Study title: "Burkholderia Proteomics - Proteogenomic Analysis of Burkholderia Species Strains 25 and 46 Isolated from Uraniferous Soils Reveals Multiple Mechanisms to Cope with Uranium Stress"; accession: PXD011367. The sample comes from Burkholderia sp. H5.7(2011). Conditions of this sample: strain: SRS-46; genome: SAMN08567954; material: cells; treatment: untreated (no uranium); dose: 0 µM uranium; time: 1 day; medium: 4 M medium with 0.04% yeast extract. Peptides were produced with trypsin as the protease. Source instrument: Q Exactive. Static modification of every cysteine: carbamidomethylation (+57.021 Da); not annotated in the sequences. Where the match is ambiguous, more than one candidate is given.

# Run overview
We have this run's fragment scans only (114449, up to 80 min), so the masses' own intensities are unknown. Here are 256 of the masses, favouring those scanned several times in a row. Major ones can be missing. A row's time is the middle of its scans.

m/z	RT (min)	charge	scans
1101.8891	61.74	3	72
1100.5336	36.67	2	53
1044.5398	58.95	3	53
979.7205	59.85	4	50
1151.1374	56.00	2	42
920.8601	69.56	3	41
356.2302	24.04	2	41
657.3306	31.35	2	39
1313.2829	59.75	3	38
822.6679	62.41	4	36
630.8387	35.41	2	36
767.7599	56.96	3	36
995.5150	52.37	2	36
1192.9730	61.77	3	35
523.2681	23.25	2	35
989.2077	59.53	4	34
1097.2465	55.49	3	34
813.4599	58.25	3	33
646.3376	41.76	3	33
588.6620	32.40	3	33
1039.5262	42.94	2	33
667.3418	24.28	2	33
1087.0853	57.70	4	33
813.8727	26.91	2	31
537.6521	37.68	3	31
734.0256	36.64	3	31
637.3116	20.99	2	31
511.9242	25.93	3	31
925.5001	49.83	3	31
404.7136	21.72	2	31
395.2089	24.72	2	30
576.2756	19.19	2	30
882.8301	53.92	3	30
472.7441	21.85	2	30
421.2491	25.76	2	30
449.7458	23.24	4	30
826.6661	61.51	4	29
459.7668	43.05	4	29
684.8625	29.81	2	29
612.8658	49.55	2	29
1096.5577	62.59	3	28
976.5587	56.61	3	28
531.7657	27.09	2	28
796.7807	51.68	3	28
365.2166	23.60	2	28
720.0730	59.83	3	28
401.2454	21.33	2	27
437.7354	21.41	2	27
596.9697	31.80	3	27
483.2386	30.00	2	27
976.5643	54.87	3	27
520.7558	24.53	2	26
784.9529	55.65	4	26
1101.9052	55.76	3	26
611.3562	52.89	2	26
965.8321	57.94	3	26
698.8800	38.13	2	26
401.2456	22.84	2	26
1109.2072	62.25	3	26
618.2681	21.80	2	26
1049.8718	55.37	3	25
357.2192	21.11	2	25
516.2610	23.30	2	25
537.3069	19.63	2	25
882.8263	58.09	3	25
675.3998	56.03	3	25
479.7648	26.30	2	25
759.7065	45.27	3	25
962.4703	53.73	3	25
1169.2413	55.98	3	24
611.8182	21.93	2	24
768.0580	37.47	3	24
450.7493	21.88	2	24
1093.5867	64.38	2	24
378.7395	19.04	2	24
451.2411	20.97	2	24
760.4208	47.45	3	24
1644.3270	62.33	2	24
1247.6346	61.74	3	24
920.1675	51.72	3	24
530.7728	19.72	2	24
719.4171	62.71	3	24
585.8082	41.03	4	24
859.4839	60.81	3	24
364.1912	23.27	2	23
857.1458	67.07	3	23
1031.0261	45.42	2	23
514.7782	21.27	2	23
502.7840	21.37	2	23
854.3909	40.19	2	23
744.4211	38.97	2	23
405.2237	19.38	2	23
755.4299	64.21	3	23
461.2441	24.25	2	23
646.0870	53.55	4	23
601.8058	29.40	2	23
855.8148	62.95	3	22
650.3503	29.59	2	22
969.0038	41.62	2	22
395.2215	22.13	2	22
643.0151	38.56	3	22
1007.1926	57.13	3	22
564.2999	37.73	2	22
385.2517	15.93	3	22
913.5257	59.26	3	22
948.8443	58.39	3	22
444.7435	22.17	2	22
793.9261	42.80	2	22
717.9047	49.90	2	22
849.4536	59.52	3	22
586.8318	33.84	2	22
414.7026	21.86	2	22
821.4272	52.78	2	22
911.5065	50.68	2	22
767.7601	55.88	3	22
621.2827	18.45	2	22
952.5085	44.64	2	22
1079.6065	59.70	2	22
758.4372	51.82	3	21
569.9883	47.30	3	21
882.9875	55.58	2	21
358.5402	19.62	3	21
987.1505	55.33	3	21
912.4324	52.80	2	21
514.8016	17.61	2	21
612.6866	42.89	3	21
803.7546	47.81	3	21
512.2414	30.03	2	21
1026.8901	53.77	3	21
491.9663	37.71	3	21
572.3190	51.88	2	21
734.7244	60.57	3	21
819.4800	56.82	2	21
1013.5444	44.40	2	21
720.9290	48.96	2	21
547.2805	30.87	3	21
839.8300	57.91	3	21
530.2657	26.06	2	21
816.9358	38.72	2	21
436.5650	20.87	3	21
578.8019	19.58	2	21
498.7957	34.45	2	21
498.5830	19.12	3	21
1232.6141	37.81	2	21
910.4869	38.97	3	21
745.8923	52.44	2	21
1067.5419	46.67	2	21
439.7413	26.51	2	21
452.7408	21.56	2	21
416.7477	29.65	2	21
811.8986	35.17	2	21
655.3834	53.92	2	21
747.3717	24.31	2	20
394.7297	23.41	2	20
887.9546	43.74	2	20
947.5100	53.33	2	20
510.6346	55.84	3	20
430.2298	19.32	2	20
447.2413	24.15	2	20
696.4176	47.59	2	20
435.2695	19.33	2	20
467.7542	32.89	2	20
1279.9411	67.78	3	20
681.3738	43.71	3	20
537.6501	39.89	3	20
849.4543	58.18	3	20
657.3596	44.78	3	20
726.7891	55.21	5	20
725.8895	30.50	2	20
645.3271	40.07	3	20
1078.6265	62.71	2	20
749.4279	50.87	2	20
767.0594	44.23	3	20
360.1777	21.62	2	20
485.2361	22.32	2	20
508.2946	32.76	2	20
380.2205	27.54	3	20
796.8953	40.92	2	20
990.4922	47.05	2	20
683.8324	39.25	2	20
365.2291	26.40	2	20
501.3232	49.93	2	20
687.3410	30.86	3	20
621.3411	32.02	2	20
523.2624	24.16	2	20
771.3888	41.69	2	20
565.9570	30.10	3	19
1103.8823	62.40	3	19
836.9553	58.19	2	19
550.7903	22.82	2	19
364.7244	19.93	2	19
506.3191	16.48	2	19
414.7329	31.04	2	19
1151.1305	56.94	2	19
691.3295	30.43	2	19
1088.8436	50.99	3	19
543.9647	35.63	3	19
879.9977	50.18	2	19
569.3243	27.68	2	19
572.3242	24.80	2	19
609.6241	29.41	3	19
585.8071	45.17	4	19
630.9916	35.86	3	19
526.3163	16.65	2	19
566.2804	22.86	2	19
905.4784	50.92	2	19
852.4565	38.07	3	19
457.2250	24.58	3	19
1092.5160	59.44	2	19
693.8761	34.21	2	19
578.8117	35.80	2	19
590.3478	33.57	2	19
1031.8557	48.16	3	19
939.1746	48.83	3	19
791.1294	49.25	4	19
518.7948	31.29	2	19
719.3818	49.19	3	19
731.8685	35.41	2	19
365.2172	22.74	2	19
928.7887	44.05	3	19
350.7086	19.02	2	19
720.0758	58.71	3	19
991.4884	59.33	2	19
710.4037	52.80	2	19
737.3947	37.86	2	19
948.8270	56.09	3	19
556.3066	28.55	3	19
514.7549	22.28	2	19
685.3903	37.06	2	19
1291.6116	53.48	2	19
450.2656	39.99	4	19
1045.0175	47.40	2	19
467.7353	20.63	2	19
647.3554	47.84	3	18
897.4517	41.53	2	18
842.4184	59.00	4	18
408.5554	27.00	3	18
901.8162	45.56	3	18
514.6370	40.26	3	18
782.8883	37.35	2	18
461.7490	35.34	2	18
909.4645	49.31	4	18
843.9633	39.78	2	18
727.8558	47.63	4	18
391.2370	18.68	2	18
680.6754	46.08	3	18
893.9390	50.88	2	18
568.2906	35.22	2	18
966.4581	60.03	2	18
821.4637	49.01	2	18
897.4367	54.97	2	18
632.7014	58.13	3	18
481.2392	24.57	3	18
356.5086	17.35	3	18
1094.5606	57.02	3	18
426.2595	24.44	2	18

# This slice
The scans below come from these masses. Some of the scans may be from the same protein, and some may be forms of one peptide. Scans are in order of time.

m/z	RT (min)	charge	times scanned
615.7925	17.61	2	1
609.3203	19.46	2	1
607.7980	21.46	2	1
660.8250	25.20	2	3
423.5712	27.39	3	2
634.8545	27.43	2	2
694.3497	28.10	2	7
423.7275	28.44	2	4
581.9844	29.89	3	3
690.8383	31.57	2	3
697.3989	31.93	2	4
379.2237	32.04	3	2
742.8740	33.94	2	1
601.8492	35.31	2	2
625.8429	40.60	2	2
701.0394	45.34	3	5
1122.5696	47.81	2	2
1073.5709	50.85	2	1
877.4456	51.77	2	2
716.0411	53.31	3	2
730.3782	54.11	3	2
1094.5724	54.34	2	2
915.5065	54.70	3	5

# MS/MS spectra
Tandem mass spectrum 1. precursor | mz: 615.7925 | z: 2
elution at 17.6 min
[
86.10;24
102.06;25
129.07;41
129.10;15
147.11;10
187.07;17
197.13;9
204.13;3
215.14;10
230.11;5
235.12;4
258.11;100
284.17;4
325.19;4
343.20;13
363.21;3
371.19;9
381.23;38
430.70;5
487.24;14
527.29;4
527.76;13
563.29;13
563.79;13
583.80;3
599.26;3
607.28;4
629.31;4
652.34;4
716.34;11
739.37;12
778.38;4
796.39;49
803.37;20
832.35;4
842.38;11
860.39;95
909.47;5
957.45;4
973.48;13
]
Matched peaks:
147.11: y(1) +K
284.17: y(2) +H
381.23: y(3) +P
629.31: y(5) +TM[Oxidation]
716.34: y(6) +S
803.37: y(7) +S
860.39: y(8) +G
430.70: y(8)²⁺
973.48: y(9) +I
487.24: y(9)²⁺
129.07: b(2) +AG
258.11: b(3) +E
371.19: b(4) +I
129.10: y(1)-H2O
363.21: y(3)-H2O
739.37: y(7)-CH4SO
796.39: y(8)-CH4SO
842.38: y(8)-H2O
832.35: b(9)-H2O
230.11: a(3)
343.20: a(4)
583.80: p-CH4SO²⁺
607.28: p-NH3²⁺
187.07: int(GE)
235.12: int(PH)
86.10: imm. L/I
102.06: imm. E
Sequence: AGEIGSSTM[Oxidation]PHK
Reliability: secure
Alternatives: none

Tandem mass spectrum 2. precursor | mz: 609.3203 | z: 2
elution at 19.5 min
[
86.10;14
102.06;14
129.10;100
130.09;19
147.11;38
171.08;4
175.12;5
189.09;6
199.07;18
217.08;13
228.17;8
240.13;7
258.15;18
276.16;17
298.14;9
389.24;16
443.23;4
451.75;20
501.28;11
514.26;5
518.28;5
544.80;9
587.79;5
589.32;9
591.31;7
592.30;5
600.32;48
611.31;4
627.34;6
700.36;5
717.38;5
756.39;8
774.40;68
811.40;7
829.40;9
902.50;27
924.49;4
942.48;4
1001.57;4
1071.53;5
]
Matched peaks:
147.11: y(1) +K
276.16: y(2) +E
389.24: y(3) +L
518.28: y(4) +E
589.32: y(5) +A
717.38: y(6) +Q
774.40: y(7) +G
902.50: y(8) +K
451.75: y(8)²⁺
1001.57: y(9) +V
501.28: y(9)²⁺
544.80: y(10)²⁺ +S
217.08: b(2) +ES
700.36: b(7)
829.40: b(8) +E
942.48: b(9) +L
1071.53: b(10) +E
129.10: y(1)-H2O
130.09: y(1)-NH3
258.15: y(2)-H2O
756.39: y(7)-H2O
443.23: y(8)-NH3²⁺
199.07: b(2)-H2O
298.14: b(3)-H2O
611.31: b(6)-H2O
811.40: b(8)-H2O
924.49: b(9)-H2O
102.06: a(1)
189.09: a(2)
600.32: p-H2O²⁺
228.17: int(VK)
86.10: imm. L/I
Sequence: ESVKGQAELEK
Reliability: secure
Alternatives: none

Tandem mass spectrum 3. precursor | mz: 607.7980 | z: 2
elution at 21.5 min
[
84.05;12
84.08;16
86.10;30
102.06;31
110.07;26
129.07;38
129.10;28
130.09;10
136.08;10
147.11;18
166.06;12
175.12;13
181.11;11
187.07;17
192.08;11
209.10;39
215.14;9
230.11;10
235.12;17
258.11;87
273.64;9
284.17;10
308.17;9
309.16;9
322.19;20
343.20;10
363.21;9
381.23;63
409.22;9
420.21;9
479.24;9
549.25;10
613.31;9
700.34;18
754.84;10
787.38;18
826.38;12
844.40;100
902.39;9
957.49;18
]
Against scan 1, this peptide measures about 15.99 Da lighter. The peaks in common include that scan's b(2), b(3), y(1), y(2) and y(3). Shifted by that mass, divided by the ion's charge: scan 1's y(6) to 700.34, y(7) to 787.38, y(8) to 844.40, y(9) to 957.49, y(9)²⁺ to 479.24.
Matched peaks:
147.11: y(1) +K
284.17: y(2) +H
381.23: y(3) +P
700.34: y(6) +STM
787.38: y(7) +S
844.40: y(8) +G
957.49: y(9) +I
479.24: y(9)²⁺
129.07: b(2) +AG
258.11: b(3) +E
129.10: y(1)-H2O
130.09: y(1)-NH3
363.21: y(3)-H2O
826.38: y(8)-H2O
230.11: a(3)
187.07: int(GE)
235.12: int(PH)
84.05: imm. E-H2O
84.08: imm. K-NH3
86.10: imm. L/I
102.06: imm. E
110.07: imm. H
Sequence: AGEIGSSTMPHK
Reliability: secure
Alternatives: none

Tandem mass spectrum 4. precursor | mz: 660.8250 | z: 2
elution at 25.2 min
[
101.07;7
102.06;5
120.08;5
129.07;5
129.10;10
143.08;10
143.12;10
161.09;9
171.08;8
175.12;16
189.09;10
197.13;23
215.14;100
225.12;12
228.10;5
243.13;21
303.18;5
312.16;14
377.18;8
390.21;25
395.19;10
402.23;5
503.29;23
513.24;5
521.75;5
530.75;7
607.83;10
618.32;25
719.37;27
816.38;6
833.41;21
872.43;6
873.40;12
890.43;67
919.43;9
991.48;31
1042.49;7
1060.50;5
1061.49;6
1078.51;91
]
Matched peaks:
175.12: y(1) +R
303.18: y(2) +Q
390.21: y(3) +S
503.29: y(4) +L
618.32: y(5) +D
719.37: y(6) +T
833.41: y(7) +N
890.43: y(8) +G
991.48: y(9) +T
1078.51: y(10) +S
243.13: b(2) +EI
872.43: y(8)-H2O
873.40: y(8)-NH3
1060.50: y(10)-H2O
1061.49: y(10)-NH3
530.75: y(10)-H2O²⁺
225.12: b(2)-H2O
312.16: b(3)-H2O
102.06: a(1)
215.14: a(2)
161.09: int(ST-CO)
171.08: int(ST-H2O)
189.09: int(ST)
101.07: imm. Q
Sequence: EISTGNTDLSQR
Reliability: secure
Alternatives: none

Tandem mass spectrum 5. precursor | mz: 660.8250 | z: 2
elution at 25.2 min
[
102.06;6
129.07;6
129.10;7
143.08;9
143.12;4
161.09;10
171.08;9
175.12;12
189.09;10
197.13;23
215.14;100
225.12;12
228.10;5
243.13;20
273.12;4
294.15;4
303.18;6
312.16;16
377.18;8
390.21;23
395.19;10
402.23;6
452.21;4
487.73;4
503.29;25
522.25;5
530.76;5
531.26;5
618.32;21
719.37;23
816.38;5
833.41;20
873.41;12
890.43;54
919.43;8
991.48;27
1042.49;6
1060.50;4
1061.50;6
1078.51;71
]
Same precursor as scan 4 and at about the same time. Recurring here: that scan's y(3), y(4), y(5), y(6), y(7), y(8), y(9) and y(10).
Matched peaks:
175.12: y(1) +R
303.18: y(2) +Q
390.21: y(3) +S
503.29: y(4) +L
618.32: y(5) +D
719.37: y(6) +T
833.41: y(7) +N
890.43: y(8) +G
991.48: y(9) +T
1078.51: y(10) +S
243.13: b(2) +EI
816.38: y(7)-NH3
873.41: y(8)-NH3
487.73: y(9)-NH3²⁺
1060.50: y(10)-H2O
1061.50: y(10)-NH3
530.76: y(10)-H2O²⁺
225.12: b(2)-H2O
312.16: b(3)-H2O
102.06: a(1)
215.14: a(2)
161.09: int(ST-CO)
171.08: int(ST-H2O)
189.09: int(ST)
273.12: int(TGN)
531.26: y(10)-H2O²⁺ iso1
Sequence: EISTGNTDLSQR
Reliability: secure
Alternatives: none

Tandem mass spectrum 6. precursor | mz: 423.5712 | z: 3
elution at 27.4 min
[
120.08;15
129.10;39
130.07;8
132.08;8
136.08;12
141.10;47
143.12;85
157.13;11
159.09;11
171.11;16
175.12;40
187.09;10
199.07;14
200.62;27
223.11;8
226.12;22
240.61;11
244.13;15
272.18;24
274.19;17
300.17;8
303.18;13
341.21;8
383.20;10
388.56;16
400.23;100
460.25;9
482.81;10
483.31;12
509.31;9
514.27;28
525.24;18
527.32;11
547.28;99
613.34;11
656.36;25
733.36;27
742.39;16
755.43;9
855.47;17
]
Matched peaks:
175.12: y(1) +R
303.18: y(2) +Q
400.23: y(3) +P
200.62: y(3)²⁺
514.27: y(4) +N
613.34: y(5) +V
742.39: y(6) +E
855.47: y(7) +L
171.11: b(2) +GL
527.32: b(5) +DKL
656.36: b(6) +E
755.43: b(7) +V
383.20: y(3)-NH3
509.31: b(5)-H2O
143.12: a(2)
226.12: int(PQ)
244.13: int(DK)
Sequence: GLDKLEVNPQR
Reliability: secure
Alternatives: none

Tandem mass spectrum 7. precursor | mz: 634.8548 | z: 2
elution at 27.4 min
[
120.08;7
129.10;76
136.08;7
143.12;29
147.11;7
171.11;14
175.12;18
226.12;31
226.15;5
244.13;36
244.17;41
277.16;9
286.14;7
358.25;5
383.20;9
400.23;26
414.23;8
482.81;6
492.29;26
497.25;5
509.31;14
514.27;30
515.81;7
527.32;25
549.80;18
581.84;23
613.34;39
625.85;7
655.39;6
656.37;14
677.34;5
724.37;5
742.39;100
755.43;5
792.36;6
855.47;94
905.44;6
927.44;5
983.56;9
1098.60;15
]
The same neutral mass as scan 6, in a different charge state and at about the same time. The peaks in common include that scan's b(5), b(7), y(1), y(3), y(4), y(5), y(6) and y(7).
Matched peaks:
175.12: y(1) +R
400.23: y(3) +PQ
514.27: y(4) +N
613.34: y(5) +V
742.39: y(6) +E
855.47: y(7) +L
983.56: y(8) +K
492.29: y(8)²⁺
1098.60: y(9) +D
549.80: y(9)²⁺
171.11: b(2) +GL
286.14: b(3) +D
414.23: b(4) +K
527.32: b(5) +L
755.43: b(7) +EV
383.20: y(3)-NH3
497.25: y(4)-NH3
724.37: y(6)-H2O
509.31: b(5)-H2O
143.12: a(2)
625.85: p-H2O²⁺
226.12: int(PQ)
244.13: int(DK)
Sequence: GLDKLEVNPQR
Reliability: secure
Alternatives: none

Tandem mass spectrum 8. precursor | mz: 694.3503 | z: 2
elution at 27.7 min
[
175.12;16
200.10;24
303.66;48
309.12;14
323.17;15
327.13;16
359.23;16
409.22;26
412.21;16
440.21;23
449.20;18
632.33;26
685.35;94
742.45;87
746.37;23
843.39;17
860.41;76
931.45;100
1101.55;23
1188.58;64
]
Matched peaks:
175.12: y(1) +R
359.23: y(3) +IA
632.33: y(6) +ASD
746.37: y(7) +N
860.41: y(8) +N
931.45: y(9) +A
1101.55: y(11) +GL
1188.58: y(12) +S
200.10: b(2) +QA
843.39: y(8)-NH3
327.13: b(4)-NH3
440.21: b(5)-NH3
685.35: p-H2O²⁺
Sequence: QASGLANNASDIAR
Reliability: secure
Alternatives: none

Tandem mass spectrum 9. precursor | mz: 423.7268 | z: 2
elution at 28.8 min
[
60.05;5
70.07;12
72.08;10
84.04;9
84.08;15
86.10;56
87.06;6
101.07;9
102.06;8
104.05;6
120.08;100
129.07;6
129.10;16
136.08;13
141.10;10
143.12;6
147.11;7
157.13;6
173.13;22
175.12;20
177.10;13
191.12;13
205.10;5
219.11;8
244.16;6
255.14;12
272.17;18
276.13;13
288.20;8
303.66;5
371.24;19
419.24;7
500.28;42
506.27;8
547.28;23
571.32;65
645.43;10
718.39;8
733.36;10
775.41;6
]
Matched peaks:
175.12: y(1) +R
272.17: y(2) +P
371.24: y(3) +V
500.28: y(4) +E
571.32: y(5) +A
718.39: y(6) +F
775.41: y(7) +G
129.07: b(2) +AG
276.13: b(3) +F
255.14: y(2)-NH3
101.07: a(2)
177.10: int(GF-CO)
191.12: int(FA-CO)
205.10: int(GF)
219.11: int(FA)
70.07: imm. P
72.08: imm. V
84.04: imm. E-H2O
102.06: imm. E
120.08: imm. F
Sequence: AGFAEVPR
Reliability: secure
Alternatives: none

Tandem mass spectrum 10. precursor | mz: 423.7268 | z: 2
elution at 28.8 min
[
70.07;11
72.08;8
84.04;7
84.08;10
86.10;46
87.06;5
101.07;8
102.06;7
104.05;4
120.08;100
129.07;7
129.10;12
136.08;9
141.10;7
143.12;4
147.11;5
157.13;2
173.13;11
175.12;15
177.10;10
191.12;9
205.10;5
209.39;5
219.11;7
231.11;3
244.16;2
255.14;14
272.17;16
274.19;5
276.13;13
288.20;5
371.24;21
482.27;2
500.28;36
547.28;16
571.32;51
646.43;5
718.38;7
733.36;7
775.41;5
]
Same precursor as scan 9 and at about the same time. The peaks in common include that scan's b(3), y(1), y(2), y(3), y(4), y(5), y(6) and y(7).
Matched peaks:
175.12: y(1) +R
272.17: y(2) +P
371.24: y(3) +V
500.28: y(4) +E
571.32: y(5) +A
718.38: y(6) +F
775.41: y(7) +G
129.07: b(2) +AG
276.13: b(3) +F
255.14: y(2)-NH3
482.27: y(4)-H2O
101.07: a(2)
177.10: int(GF-CO)
191.12: int(FA-CO)
205.10: int(GF)
219.11: int(FA)
70.07: imm. P
72.08: imm. V
84.04: imm. E-H2O
102.06: imm. E
120.08: imm. F
Sequence: AGFAEVPR
Reliability: secure
Alternatives: none

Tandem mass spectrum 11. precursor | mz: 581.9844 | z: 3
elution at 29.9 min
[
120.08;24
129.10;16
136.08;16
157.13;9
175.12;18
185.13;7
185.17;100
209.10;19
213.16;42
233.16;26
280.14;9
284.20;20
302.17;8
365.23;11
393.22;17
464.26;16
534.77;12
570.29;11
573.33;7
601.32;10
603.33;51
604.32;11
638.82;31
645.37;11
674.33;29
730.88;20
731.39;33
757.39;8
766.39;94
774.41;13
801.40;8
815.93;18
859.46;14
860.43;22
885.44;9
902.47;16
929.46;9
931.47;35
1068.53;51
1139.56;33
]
Matched peaks:
175.12: y(1) +R
603.33: y(5)
302.17: y(5)²⁺
731.39: y(6) +Q
860.43: y(7) +E
931.47: y(8) +A
1068.53: y(9) +H
534.77: y(9)²⁺
1139.56: y(10) +A
570.29: y(10)²⁺
638.82: y(11)²⁺ +H
674.33: y(12)²⁺ +A
730.88: y(13)²⁺ +L
766.39: y(14)²⁺ +A
815.93: y(15)²⁺ +V
213.16: b(2) +LV
284.20: b(3) +A
757.39: y(14)-H2O²⁺
185.17: a(2)
157.13: int(AL-CO)
185.13: int(AL)
209.10: int(AH)
280.14: int(AHA)
393.22: int(ALAH)
Sequence: LVALAHAHAEQPMLSR
Reliability: secure
Alternatives: none

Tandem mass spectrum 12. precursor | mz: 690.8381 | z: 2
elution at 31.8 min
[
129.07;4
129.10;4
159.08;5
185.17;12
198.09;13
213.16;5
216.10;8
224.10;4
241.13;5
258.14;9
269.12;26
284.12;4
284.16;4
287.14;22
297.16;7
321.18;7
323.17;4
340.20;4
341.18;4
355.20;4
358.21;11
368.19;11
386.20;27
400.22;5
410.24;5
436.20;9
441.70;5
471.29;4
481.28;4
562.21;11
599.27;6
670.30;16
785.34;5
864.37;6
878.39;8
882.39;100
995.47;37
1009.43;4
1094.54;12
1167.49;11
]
Matched peaks:
878.39: y(8)
1009.43: y(9) +M
1167.49: y(11) +GT
213.16: b(2) +VI
562.21: y(5)-NH3
185.17: a(2)
Sequence: VIGTMGEIDDSSR with an M+1 precursor
Reliability: uncertain
Alternatives: none

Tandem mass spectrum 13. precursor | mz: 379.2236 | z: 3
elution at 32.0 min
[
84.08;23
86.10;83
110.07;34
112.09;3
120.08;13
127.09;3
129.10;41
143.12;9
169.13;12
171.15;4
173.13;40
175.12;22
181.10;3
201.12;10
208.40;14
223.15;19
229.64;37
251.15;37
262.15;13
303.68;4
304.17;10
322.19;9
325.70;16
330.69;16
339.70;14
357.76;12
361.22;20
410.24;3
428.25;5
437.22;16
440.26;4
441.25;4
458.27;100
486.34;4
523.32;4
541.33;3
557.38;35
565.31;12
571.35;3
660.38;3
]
Matched peaks:
175.12: y(1) +R
262.15: y(2) +S
361.22: y(3) +V
458.27: y(4) +P
229.64: y(4)²⁺
571.35: y(5) +L
251.15: b(2) +HL
322.19: b(3) +A
437.22: b(4) +D
565.31: b(5) +K
339.70: b(6)²⁺ +L
440.26: y(4)-H2O
441.25: y(4)-NH3
304.17: b(3)-H2O
660.38: b(6)-H2O
330.69: b(6)-H2O²⁺
223.15: a(2)
428.25: int(LADK)
84.08: imm. K-NH3
86.10: imm. L/I
110.07: imm. H
112.09: imm. R-NH3
Sequence: HLADKLPVSR
Reliability: secure
Alternatives: none

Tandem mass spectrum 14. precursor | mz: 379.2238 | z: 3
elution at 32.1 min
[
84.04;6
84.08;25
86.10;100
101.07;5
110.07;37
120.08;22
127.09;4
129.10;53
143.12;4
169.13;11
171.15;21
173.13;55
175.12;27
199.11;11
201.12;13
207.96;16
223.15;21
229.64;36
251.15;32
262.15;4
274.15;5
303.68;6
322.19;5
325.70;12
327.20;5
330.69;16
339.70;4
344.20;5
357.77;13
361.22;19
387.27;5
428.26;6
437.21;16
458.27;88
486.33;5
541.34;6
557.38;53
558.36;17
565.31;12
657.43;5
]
Same precursor as scan 13 and at about the same time. The peaks in common include that scan's b(4), b(5), b(6)²⁺, y(1), y(2), y(3), y(4) and y(4)²⁺.
Matched peaks:
175.12: y(1) +R
262.15: y(2) +S
361.22: y(3) +V
458.27: y(4) +P
229.64: y(4)²⁺
251.15: b(2) +HL
322.19: b(3) +A
437.21: b(4) +D
565.31: b(5) +K
339.70: b(6)²⁺ +L
344.20: y(3)-NH3
274.15: b(5)-H2O²⁺
330.69: b(6)-H2O²⁺
223.15: a(2)
84.08: imm. K-NH3
86.10: imm. L/I
110.07: imm. H
Sequence: HLADKLPVSR
Reliability: secure
Alternatives: none

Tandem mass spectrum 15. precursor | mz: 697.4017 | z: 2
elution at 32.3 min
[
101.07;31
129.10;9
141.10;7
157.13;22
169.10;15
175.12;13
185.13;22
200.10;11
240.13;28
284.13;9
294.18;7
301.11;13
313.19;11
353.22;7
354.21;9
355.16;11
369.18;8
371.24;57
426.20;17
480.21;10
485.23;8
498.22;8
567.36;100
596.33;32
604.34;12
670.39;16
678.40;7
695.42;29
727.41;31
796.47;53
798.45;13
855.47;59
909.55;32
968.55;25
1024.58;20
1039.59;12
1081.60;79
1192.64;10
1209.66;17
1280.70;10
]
Matched peaks:
175.12: y(1) +R
371.24: y(3) +PV
567.36: y(5) +PV
695.42: y(6) +Q
796.47: y(7) +T
909.55: y(8) +L
1024.58: y(9) +D
1081.60: y(10) +G
1209.66: y(11) +Q
1280.70: y(12) +A
185.13: b(2) +IA
313.19: b(3) +Q
485.23: b(5) +GD
354.21: y(3)-NH3
678.40: y(6)-NH3
1192.64: y(11)-NH3
596.33: y(11)-H2O²⁺
157.13: a(2)
200.10: int(AQ)
294.18: int(PVP)
301.11: int(QGD)
101.07: imm. Q
Sequence: IAQGDLTQPVPVR
Reliability: probable
Alternatives: none

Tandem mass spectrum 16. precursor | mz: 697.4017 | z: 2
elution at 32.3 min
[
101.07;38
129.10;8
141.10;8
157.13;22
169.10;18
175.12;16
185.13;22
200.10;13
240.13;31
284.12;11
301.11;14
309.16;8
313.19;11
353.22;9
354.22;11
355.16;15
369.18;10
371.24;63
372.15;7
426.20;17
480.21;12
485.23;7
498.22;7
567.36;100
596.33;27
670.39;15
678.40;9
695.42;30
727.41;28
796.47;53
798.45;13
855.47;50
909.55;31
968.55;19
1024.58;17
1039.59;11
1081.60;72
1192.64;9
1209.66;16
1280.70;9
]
The same precursor as scan 15 and at about the same time. Recurring here: that scan's y(5), y(6), y(7), y(8), y(9), y(10), y(11) and y(12).
Matched peaks:
175.12: y(1) +R
371.24: y(3) +PV
567.36: y(5) +PV
695.42: y(6) +Q
796.47: y(7) +T
909.55: y(8) +L
1024.58: y(9) +D
1081.60: y(10) +G
1209.66: y(11) +Q
1280.70: y(12) +A
185.13: b(2) +IA
313.19: b(3) +Q
485.23: b(5) +GD
354.22: y(3)-NH3
678.40: y(6)-NH3
1192.64: y(11)-NH3
596.33: y(11)-H2O²⁺
157.13: a(2)
200.10: int(AQ)
301.11: int(QGD)
372.15: int(AQGD)
101.07: imm. Q
Sequence: IAQGDLTQPVPVR
Reliability: probable
Alternatives: none

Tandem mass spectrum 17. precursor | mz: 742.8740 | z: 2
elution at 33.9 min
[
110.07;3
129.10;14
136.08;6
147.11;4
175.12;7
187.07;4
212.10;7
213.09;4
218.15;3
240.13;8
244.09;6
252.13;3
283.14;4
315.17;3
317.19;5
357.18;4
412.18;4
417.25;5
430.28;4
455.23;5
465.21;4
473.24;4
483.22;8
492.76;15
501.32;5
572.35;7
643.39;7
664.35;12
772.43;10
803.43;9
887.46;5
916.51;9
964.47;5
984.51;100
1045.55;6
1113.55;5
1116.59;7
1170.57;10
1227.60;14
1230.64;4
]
Matched peaks:
175.12: y(1) +R
317.19: y(3) +AA
430.28: y(4) +L
501.32: y(5) +A
572.35: y(6) +A
643.39: y(7) +A
772.43: y(8) +E
887.46: y(9) +D
984.51: y(10) +P
492.76: y(10)²⁺
1113.55: y(11) +E
1170.57: y(12) +G
1227.60: y(13) +G
315.17: b(4)
240.13: b(3)-H2O
483.22: b(6)-H2O
187.07: int(GE)
213.09: int(PD)
244.09: int(GGE)
357.18: int(LGGE)
Sequence: GSLGGEPDEAAALAAR
Reliability: secure
Alternatives: none

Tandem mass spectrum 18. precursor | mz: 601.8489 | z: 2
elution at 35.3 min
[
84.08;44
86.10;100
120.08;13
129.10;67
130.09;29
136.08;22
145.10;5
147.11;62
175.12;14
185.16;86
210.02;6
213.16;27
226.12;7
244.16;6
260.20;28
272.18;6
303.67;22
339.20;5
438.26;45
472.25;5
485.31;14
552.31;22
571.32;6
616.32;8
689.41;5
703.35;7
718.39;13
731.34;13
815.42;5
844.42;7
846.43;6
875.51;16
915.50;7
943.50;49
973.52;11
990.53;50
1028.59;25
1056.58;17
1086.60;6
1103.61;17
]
Matched peaks: no ion series assigned
Sequence: unassigned

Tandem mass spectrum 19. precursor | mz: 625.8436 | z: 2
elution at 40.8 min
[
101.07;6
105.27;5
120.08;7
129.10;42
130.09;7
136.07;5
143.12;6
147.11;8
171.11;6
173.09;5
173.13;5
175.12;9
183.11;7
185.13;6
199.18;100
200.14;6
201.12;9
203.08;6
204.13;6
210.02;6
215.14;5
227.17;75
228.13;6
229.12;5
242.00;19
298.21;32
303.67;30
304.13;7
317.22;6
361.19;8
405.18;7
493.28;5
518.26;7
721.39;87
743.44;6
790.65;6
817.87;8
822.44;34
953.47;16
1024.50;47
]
Matched peaks:
147.11: y(1) +K
204.13: y(2) +G
721.39: y(7)
361.19: y(7)²⁺
822.44: y(8) +T
953.47: y(9) +M
1024.50: y(10) +A
227.17: b(2) +LL
298.21: b(3) +A
129.10: y(1)-H2O
130.09: y(1)-NH3
303.67: y(6)-H2O²⁺
199.18: a(2)
185.13: int(LA)
203.08: int(AM)
304.13: int(AMT)
518.26: int(PASYV)
136.07: imm. Y
Sequence: LLAMTPASYVGK
Reliability: secure
Alternatives: none

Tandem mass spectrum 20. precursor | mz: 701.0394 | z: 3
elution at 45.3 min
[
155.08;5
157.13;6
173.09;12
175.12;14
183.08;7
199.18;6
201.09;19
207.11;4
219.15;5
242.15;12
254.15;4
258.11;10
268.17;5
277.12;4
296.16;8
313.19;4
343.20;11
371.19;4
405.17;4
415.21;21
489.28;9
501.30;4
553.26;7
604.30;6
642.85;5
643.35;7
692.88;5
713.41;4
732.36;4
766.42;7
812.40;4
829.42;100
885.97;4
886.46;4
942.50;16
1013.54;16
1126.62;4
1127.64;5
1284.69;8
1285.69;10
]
Matched peaks:
175.12: y(1) +R
489.28: y(4) +AKD
604.30: y(5) +D
732.36: y(6) +Q
829.42: y(7) +P
415.21: y(7)²⁺
942.50: y(8) +I
1013.54: y(9) +A
1126.62: y(10) +L
1284.69: y(12) +GT
642.85: y(12)²⁺
201.09: b(2) +EA
812.40: y(7)-NH3
183.08: b(2)-H2O
296.16: b(3)-H2O
553.26: b(5)-H2O
173.09: a(2)
242.15: int(LQ)
258.11: int(QE)
277.12: int(EF)
313.19: int(ALQ)
343.20: int(GTLA)
643.35: y(12)²⁺ iso1
1285.69: y(12) iso1
Sequence: EALQEFVGTLAIPQDAKDR
Reliability: secure
Alternatives: none

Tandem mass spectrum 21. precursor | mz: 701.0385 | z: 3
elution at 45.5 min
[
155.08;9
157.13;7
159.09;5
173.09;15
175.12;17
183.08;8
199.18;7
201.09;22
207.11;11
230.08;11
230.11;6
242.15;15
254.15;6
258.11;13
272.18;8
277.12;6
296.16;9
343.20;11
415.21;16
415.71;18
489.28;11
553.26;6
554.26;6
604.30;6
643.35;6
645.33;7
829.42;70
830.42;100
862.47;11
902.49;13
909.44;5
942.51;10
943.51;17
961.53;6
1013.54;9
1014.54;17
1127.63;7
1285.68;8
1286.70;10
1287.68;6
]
Same precursor as scan 20 and at about the same time. Shared peaks include that scan's b(2), y(1), y(4), y(5), y(7), y(7)²⁺, y(8) and y(9).
Matched peaks:
175.12: y(1) +R
489.28: y(4) +AKD
604.30: y(5) +D
829.42: y(7) +PQ
415.21: y(7)²⁺
942.51: y(8) +I
1013.54: y(9) +A
201.09: b(2) +EA
183.08: b(2)-H2O
296.16: b(3)-H2O
553.26: b(5)-H2O
173.09: a(2)
343.20: int(GTLA)
Sequence: EALQEFVGTLAIPQDAKDR
Reliability: probable
Alternatives: none

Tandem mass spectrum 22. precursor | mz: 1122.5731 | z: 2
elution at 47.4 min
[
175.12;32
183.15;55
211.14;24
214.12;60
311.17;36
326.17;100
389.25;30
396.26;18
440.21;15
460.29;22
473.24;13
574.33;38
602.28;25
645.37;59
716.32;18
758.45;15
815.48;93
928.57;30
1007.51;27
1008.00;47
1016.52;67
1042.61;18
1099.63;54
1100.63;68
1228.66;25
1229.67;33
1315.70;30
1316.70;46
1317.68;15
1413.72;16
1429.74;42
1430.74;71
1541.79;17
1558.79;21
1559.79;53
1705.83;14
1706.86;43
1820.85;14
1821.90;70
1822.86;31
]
Matched peaks:
175.12: y(1) +R
389.25: y(3) +TL
460.29: y(4) +A
574.33: y(5) +N
645.37: y(6) +A
758.45: y(7) +L
815.48: y(8) +G
928.57: y(9) +L
1042.61: y(10) +N
1099.63: y(11) +G
1228.66: y(12) +E
1315.70: y(13) +S
1429.74: y(14) +N
1558.79: y(15) +E
1705.83: y(16) +F
1820.85: y(17) +D
214.12: b(2) +VN
311.17: b(3) +P
1007.51: y(19)-NH3²⁺
183.15: int(PI-CO)
211.14: int(PI)
326.17: int(PID)
440.21: int(NPID)
473.24: int(PIDF)
602.28: int(PIDFE)
1008.00: y(19)-NH3²⁺ iso1
1100.63: y(11) iso1
1229.67: y(12) iso1
1316.70: y(13) iso1
1430.74: y(14) iso1
Sequence: VNPIDFENSEGNLGLANATLR
Reliability: secure
Alternatives: none

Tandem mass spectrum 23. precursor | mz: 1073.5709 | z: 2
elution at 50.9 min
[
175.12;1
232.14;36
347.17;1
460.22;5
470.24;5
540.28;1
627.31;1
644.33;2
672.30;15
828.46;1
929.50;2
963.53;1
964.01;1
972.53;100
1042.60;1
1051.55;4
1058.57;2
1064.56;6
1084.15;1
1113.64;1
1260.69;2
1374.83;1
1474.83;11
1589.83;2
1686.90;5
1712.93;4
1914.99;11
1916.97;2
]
Matched peaks:
175.12: y(1) +R
232.14: y(2) +G
347.17: y(3) +D
644.33: y(6) +SPI
828.46: y(8) +AL
929.50: y(9) +T
1042.60: y(10) +L
1113.64: y(11) +A
1260.69: y(12) +F
1474.83: y(14) +TL
972.53: y(18)²⁺
460.22: b(4)
672.30: b(6) +PD
1589.83: b(15)
1686.90: b(16) +P
1914.99: b(18) +ID
540.28: y(5)-NH3
627.31: y(6)-NH3
963.53: y(18)-H2O²⁺
964.01: y(18)-NH3²⁺
1064.56: p-H2O²⁺
470.24: int(DTRP)
Sequence: SDTRPDTLFALTALSPIDGR
Reliability: secure
Alternatives: none

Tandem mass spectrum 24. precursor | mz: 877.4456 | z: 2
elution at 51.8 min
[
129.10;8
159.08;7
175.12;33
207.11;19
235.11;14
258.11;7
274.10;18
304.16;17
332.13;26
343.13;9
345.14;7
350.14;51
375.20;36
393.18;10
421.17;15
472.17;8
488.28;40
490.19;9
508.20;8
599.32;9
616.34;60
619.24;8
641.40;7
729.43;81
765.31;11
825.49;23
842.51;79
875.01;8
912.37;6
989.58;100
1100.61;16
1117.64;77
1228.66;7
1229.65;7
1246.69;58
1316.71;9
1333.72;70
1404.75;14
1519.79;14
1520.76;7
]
Matched peaks:
175.12: y(1) +R
304.16: y(2) +E
375.20: y(3) +A
488.28: y(4) +L
616.34: y(5) +Q
729.43: y(6) +L
842.51: y(7) +L
989.58: y(8) +F
1117.64: y(9) +Q
1246.69: y(10) +E
1333.72: y(11) +S
1404.75: y(12) +A
1519.79: y(13) +D
235.11: b(2) +FS
350.14: b(3) +D
421.17: b(4) +A
508.20: b(5) +S
765.31: b(7) +EQ
912.37: b(8) +F
599.32: y(5)-NH3
825.49: y(7)-NH3
1100.61: y(9)-NH3
1229.65: y(10)-NH3
332.13: b(3)-H2O
619.24: b(6)-H2O
207.11: a(2)
393.18: a(4)
159.08: int(AS)
258.11: int(EQ)
274.10: int(SDA)
345.14: int(SEQ)
Sequence: FSDASEQFLLQLAER
Reliability: secure
Alternatives: none

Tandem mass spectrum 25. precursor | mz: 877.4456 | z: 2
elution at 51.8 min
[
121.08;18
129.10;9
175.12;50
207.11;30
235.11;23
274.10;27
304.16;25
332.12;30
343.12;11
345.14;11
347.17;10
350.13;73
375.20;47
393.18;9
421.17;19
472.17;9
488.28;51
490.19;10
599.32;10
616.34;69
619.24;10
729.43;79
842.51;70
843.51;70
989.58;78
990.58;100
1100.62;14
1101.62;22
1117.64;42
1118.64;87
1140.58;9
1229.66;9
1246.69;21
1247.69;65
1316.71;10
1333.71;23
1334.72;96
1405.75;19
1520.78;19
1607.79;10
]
Same precursor as scan 24 and at about the same time. Shared peaks include that scan's y(4), y(5), y(6), y(7), y(8), y(9), y(10) and y(11).
Matched peaks:
175.12: y(1) +R
304.16: y(2) +E
375.20: y(3) +A
488.28: y(4) +L
616.34: y(5) +Q
729.43: y(6) +L
842.51: y(7) +L
989.58: y(8) +F
1117.64: y(9) +Q
1246.69: y(10) +E
1333.71: y(11) +S
235.11: b(2) +FS
350.13: b(3) +D
421.17: b(4) +A
599.32: y(5)-NH3
1100.62: y(9)-NH3
1229.66: y(10)-NH3
332.12: b(3)-H2O
619.24: b(6)-H2O
207.11: a(2)
393.18: a(4)
274.10: int(SDA)
345.14: int(SEQ)
843.51: y(7) iso1
Sequence: FSDASEQFLLQLAER
Reliability: secure
Alternatives: none

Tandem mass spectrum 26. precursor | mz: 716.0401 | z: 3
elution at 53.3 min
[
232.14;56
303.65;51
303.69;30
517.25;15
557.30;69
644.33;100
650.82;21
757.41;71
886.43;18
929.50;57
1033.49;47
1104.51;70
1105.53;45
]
The same neutral mass as scan 23, in a different charge state, but 2 min later. Shared peaks include that scan's y(2), y(6) and y(9).
Matched peaks:
232.14: y(2) +GR
557.30: y(5) +PID
644.33: y(6) +S
757.41: y(7) +L
929.50: y(9) +TA
886.43: b(8)
1033.49: b(9) +F
517.25: b(9)²⁺
1104.51: b(10) +A
650.82: b(12)-H2O²⁺
Sequence: SDTRPDTLFALTALSPIDGR
Reliability: probable
Alternatives: none

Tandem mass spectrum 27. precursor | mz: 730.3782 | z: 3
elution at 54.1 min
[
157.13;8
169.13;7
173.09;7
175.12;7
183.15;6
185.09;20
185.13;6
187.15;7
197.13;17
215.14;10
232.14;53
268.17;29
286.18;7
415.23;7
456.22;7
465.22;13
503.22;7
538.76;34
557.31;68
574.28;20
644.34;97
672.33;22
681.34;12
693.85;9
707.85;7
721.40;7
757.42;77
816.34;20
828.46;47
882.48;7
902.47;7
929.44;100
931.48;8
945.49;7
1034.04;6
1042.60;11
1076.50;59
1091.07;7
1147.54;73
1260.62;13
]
Against scan 23, this peptide measures about 42.99 Da heavier. The peaks in common include that scan's y(1), y(2), y(6), y(8) and y(10).
Matched peaks:
175.12: y(1) +R
232.14: y(2) +G
557.31: y(5) +PID
644.34: y(6) +S
757.42: y(7) +L
828.46: y(8) +A
1042.60: y(10) +LT
503.22: b(4)
816.34: b(7) +PDT
929.44: b(8) +L
465.22: b(8)²⁺
1076.50: b(9) +F
538.76: b(9)²⁺
1147.54: b(10) +A
574.28: b(10)²⁺
1260.62: b(11) +L
681.34: b(12)²⁺ +T
456.22: b(8)-H2O²⁺
672.33: b(12)-H2O²⁺
707.85: b(13)-H2O²⁺
157.13: int(AL-CO)
173.09: int(TA)
185.09: int(SP)
185.13: int(AL)
187.15: int(TL-CO)
197.13: int(TL-H2O)
215.14: int(TL)
268.17: int(ALT-H2O)
286.18: int(ALT)
Sequence: [Carbamyl]-SDTRPDTLFALTALSPIDGR
Reliability: uncertain
Alternatives: none

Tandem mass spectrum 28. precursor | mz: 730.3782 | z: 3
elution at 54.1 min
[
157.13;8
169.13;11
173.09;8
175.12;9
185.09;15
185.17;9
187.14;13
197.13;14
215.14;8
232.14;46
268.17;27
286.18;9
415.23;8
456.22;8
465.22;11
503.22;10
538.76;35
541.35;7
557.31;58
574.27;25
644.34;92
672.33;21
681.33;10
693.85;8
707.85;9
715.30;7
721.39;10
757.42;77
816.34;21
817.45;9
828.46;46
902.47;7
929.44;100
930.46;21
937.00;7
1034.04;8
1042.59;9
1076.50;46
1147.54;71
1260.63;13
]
Relative to scan 23, this peptide measures about 42.99 Da heavier. The peaks in common include scan 23's y(1), y(2), y(6), y(8) and y(10).
Matched peaks:
175.12: y(1) +R
232.14: y(2) +G
557.31: y(5) +PID
644.34: y(6) +S
757.42: y(7) +L
828.46: y(8) +A
1042.59: y(10) +LT
503.22: b(4)
715.30: b(6) +PD
816.34: b(7) +T
929.44: b(8) +L
465.22: b(8)²⁺
1076.50: b(9) +F
538.76: b(9)²⁺
1147.54: b(10) +A
574.27: b(10)²⁺
1260.63: b(11) +L
681.33: b(12)²⁺ +T
456.22: b(8)-H2O²⁺
672.33: b(12)-H2O²⁺
707.85: b(13)-H2O²⁺
173.09: int(TA)
185.09: int(SP)
187.14: int(TL-CO)
197.13: int(TL-H2O)
215.14: int(TL)
268.17: int(ALT-H2O)
286.18: int(ALT)
Sequence: [Carbamyl]-SDTRPDTLFALTALSPIDGR
Reliability: uncertain
Alternatives: none

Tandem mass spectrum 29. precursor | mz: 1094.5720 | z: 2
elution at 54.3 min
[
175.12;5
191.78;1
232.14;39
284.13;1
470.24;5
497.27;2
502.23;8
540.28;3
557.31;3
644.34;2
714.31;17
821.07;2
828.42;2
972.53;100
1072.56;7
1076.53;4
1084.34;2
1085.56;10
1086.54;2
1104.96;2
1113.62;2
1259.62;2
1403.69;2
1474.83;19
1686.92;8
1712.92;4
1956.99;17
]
Against scan 23, this peptide measures about 42.00 Da heavier. The peaks in common include that scan's y(1), y(2), y(6), y(11), y(14) and y(18)²⁺. Moved by the same mass: scan 23's b(4) to 502.23, b(6) to 714.31, b(18) to 1956.99.
Matched peaks:
175.12: y(1) +R
232.14: y(2) +G
557.31: y(5) +PID
644.34: y(6) +S
1113.62: y(11)
1474.83: y(14) +TLF
1686.92: y(16) +PD
972.53: y(18)²⁺ +TR
502.23: b(4)
714.31: b(6) +PD
1259.62: b(11)
1956.99: b(18)
540.28: y(5)-NH3
1085.56: p-H2O²⁺
Sequence: [Acetyl]-SDTRPDTLFALTALSPIDGR
Reliability: probable
Alternatives: none

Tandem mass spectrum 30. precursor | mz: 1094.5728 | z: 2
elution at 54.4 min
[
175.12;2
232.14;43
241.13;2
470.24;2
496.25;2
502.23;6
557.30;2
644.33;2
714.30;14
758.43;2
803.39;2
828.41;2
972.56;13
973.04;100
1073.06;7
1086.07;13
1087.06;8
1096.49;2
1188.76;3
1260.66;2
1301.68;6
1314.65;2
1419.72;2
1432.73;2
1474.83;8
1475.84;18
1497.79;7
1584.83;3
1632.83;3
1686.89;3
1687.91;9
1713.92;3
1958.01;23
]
The same precursor as scan 29 and at about the same time. The peaks in common include scan 29's b(4), b(6), y(1), y(2), y(5), y(6), y(14) and y(16).
Matched peaks:
175.12: y(1) +R
232.14: y(2) +G
557.30: y(5) +PID
644.33: y(6) +S
1474.83: y(14)
1686.89: y(16) +PD
502.23: b(4)
714.30: b(6) +PD
1086.07: p-NH3²⁺
470.24: int(DTRP)
Sequence: [Acetyl]-SDTRPDTLFALTALSPIDGR
Reliability: probable
Alternatives: none

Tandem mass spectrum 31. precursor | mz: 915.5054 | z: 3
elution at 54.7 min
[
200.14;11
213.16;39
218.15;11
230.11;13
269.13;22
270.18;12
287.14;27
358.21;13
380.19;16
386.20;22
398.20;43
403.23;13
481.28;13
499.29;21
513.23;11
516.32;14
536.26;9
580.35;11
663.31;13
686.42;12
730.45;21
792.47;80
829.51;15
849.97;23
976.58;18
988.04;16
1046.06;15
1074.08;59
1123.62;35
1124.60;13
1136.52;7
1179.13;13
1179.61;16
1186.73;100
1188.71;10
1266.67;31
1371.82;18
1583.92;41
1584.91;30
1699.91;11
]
Matched peaks:
218.15: y(2) +AK
403.23: y(4) +NA
516.32: y(5) +L
730.45: y(7) +TI
829.51: y(8) +V
976.58: y(9) +F
1186.73: y(11) +PL
1371.82: y(13) +GK
686.42: y(13)²⁺
1583.92: y(15) +PD
792.47: y(15)²⁺
849.97: y(16)²⁺ +D
988.04: y(18)²⁺ +YL
1074.08: y(20)²⁺ +GD
1123.62: y(21)²⁺ +V
1266.67: y(24)²⁺ +GTQ
213.16: b(2) +LV
270.18: b(3) +G
499.29: b(5) +TQ
200.14: y(2)-H2O
386.20: y(4)-NH3
1179.13: y(22)-NH3²⁺
481.28: b(5)-H2O
580.35: b(6)-H2O
230.11: int(TQ)
269.13: int(GTQ-H2O)
287.14: int(GTQ)
358.21: int(PLF)
398.20: int(PDGK)
Sequence: LVGTQVGDYLDPDGKPLFVTILNAAK
Reliability: secure
Alternatives: none

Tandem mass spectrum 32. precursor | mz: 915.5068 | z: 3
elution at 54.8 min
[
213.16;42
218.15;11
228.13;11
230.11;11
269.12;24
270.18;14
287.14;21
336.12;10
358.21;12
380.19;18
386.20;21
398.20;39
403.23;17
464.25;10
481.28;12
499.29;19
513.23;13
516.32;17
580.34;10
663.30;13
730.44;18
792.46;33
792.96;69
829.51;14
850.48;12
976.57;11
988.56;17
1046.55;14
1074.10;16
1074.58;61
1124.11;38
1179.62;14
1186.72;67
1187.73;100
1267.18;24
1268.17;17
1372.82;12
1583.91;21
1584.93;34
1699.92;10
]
The same precursor as scan 31 and at about the same time. The peaks in common include that scan's y(4), y(5), y(7), y(8), y(9), y(11), y(15) and y(15)²⁺.
Matched peaks:
218.15: y(2) +AK
403.23: y(4) +NA
516.32: y(5) +L
730.44: y(7) +TI
829.51: y(8) +V
976.57: y(9) +F
1186.72: y(11) +PL
1583.91: y(15)
792.46: y(15)²⁺
213.16: b(2) +LV
270.18: b(3) +G
499.29: b(5) +TQ
1046.55: b(10)
386.20: y(4)-NH3
481.28: b(5)-H2O
580.34: b(6)-H2O
269.12: int(GTQ-H2O)
287.14: int(GTQ)
336.12: int(GDY)
358.21: int(PLF)
398.20: int(PDGK)
Sequence: LVGTQVGDYLDPDGKPLFVTILNAAK
Reliability: probable
Alternatives: none

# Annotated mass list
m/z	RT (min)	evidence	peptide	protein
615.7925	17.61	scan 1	AGEIGSSTM[Oxidation]PHK	purB
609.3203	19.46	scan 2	ESVKGQAELEK	purB
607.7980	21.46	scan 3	AGEIGSSTMPHK	purB
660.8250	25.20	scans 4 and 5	EISTGNTDLSQR	a variant or close relative of Methyl-accepting chemotaxis sensory transducer (A0AAE8NHE7)
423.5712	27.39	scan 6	GLDKLEVNPQR	purB
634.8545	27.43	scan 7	GLDKLEVNPQR	purB
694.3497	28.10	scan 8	QASGLANNASDIAR	a variant or close relative of Methyl-accepting chemotaxis sensory transducer (A0AAE8NHE7)
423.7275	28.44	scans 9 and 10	AGFAEVPR	purB
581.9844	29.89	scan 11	LVALAHAHAEQPMLSR	purB
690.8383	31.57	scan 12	VIGTMGEIDDSSR with an M+1 precursor (only a guess)	Methyl-accepting chemotaxis sensory transducer (A0AAE8NHE7), if the peptide is right
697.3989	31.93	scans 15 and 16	IAQGDLTQPVPVR	Methyl-accepting chemotaxis sensory transducer (A0AAE8NHE7)
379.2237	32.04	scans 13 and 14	HLADKLPVSR	purB
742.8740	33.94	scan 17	GSLGGEPDEAAALAAR	Methyl-accepting chemotaxis sensory transducer (A0AAE8NHE7)
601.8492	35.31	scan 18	unassigned	-
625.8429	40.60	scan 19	LLAMTPASYVGK	a variant or close relative of purB
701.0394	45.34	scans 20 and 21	EALQEFVGTLAIPQDAKDR	purB
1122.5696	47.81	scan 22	VNPIDFENSEGNLGLANATLR	purB
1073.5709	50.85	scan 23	SDTRPDTLFALTALSPIDGR	purB
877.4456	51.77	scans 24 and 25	FSDASEQFLLQLAER	a variant or close relative of purB
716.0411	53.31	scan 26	SDTRPDTLFALTALSPIDGR	purB
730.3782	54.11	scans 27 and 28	[Carbamyl]-SDTRPDTLFALTALSPIDGR (uncertain)	purB, if the peptide is right
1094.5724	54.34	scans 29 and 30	[Acetyl]-SDTRPDTLFALTALSPIDGR	purB
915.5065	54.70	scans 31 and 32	LVGTQVGDYLDPDGKPLFVTILNAAK	Methyl-accepting chemotaxis sensory transducer (A0AAE8NHE7)

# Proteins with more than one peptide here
- Scans 1, 2, 3, 6, 7, 9, 10, 11, 13, 14, 19, 20, 21, 22, 23, 24, 25, 26, 29 and 30: 11 peptides of Adenylosuccinate lyase (purB, A0AA88Z3K0, Burkholderia cepacia) or of its close relatives. Scans 27 and 28 may belong here too.
- Scans 4, 5, 8, 15, 16, 17, 31 and 32: 5 peptides of Methyl-accepting chemotaxis sensory transducer (tsr_2, A0AAE8NHE7, Burkholderia cepacia) or of its close relatives. Scan 12 may belong here too.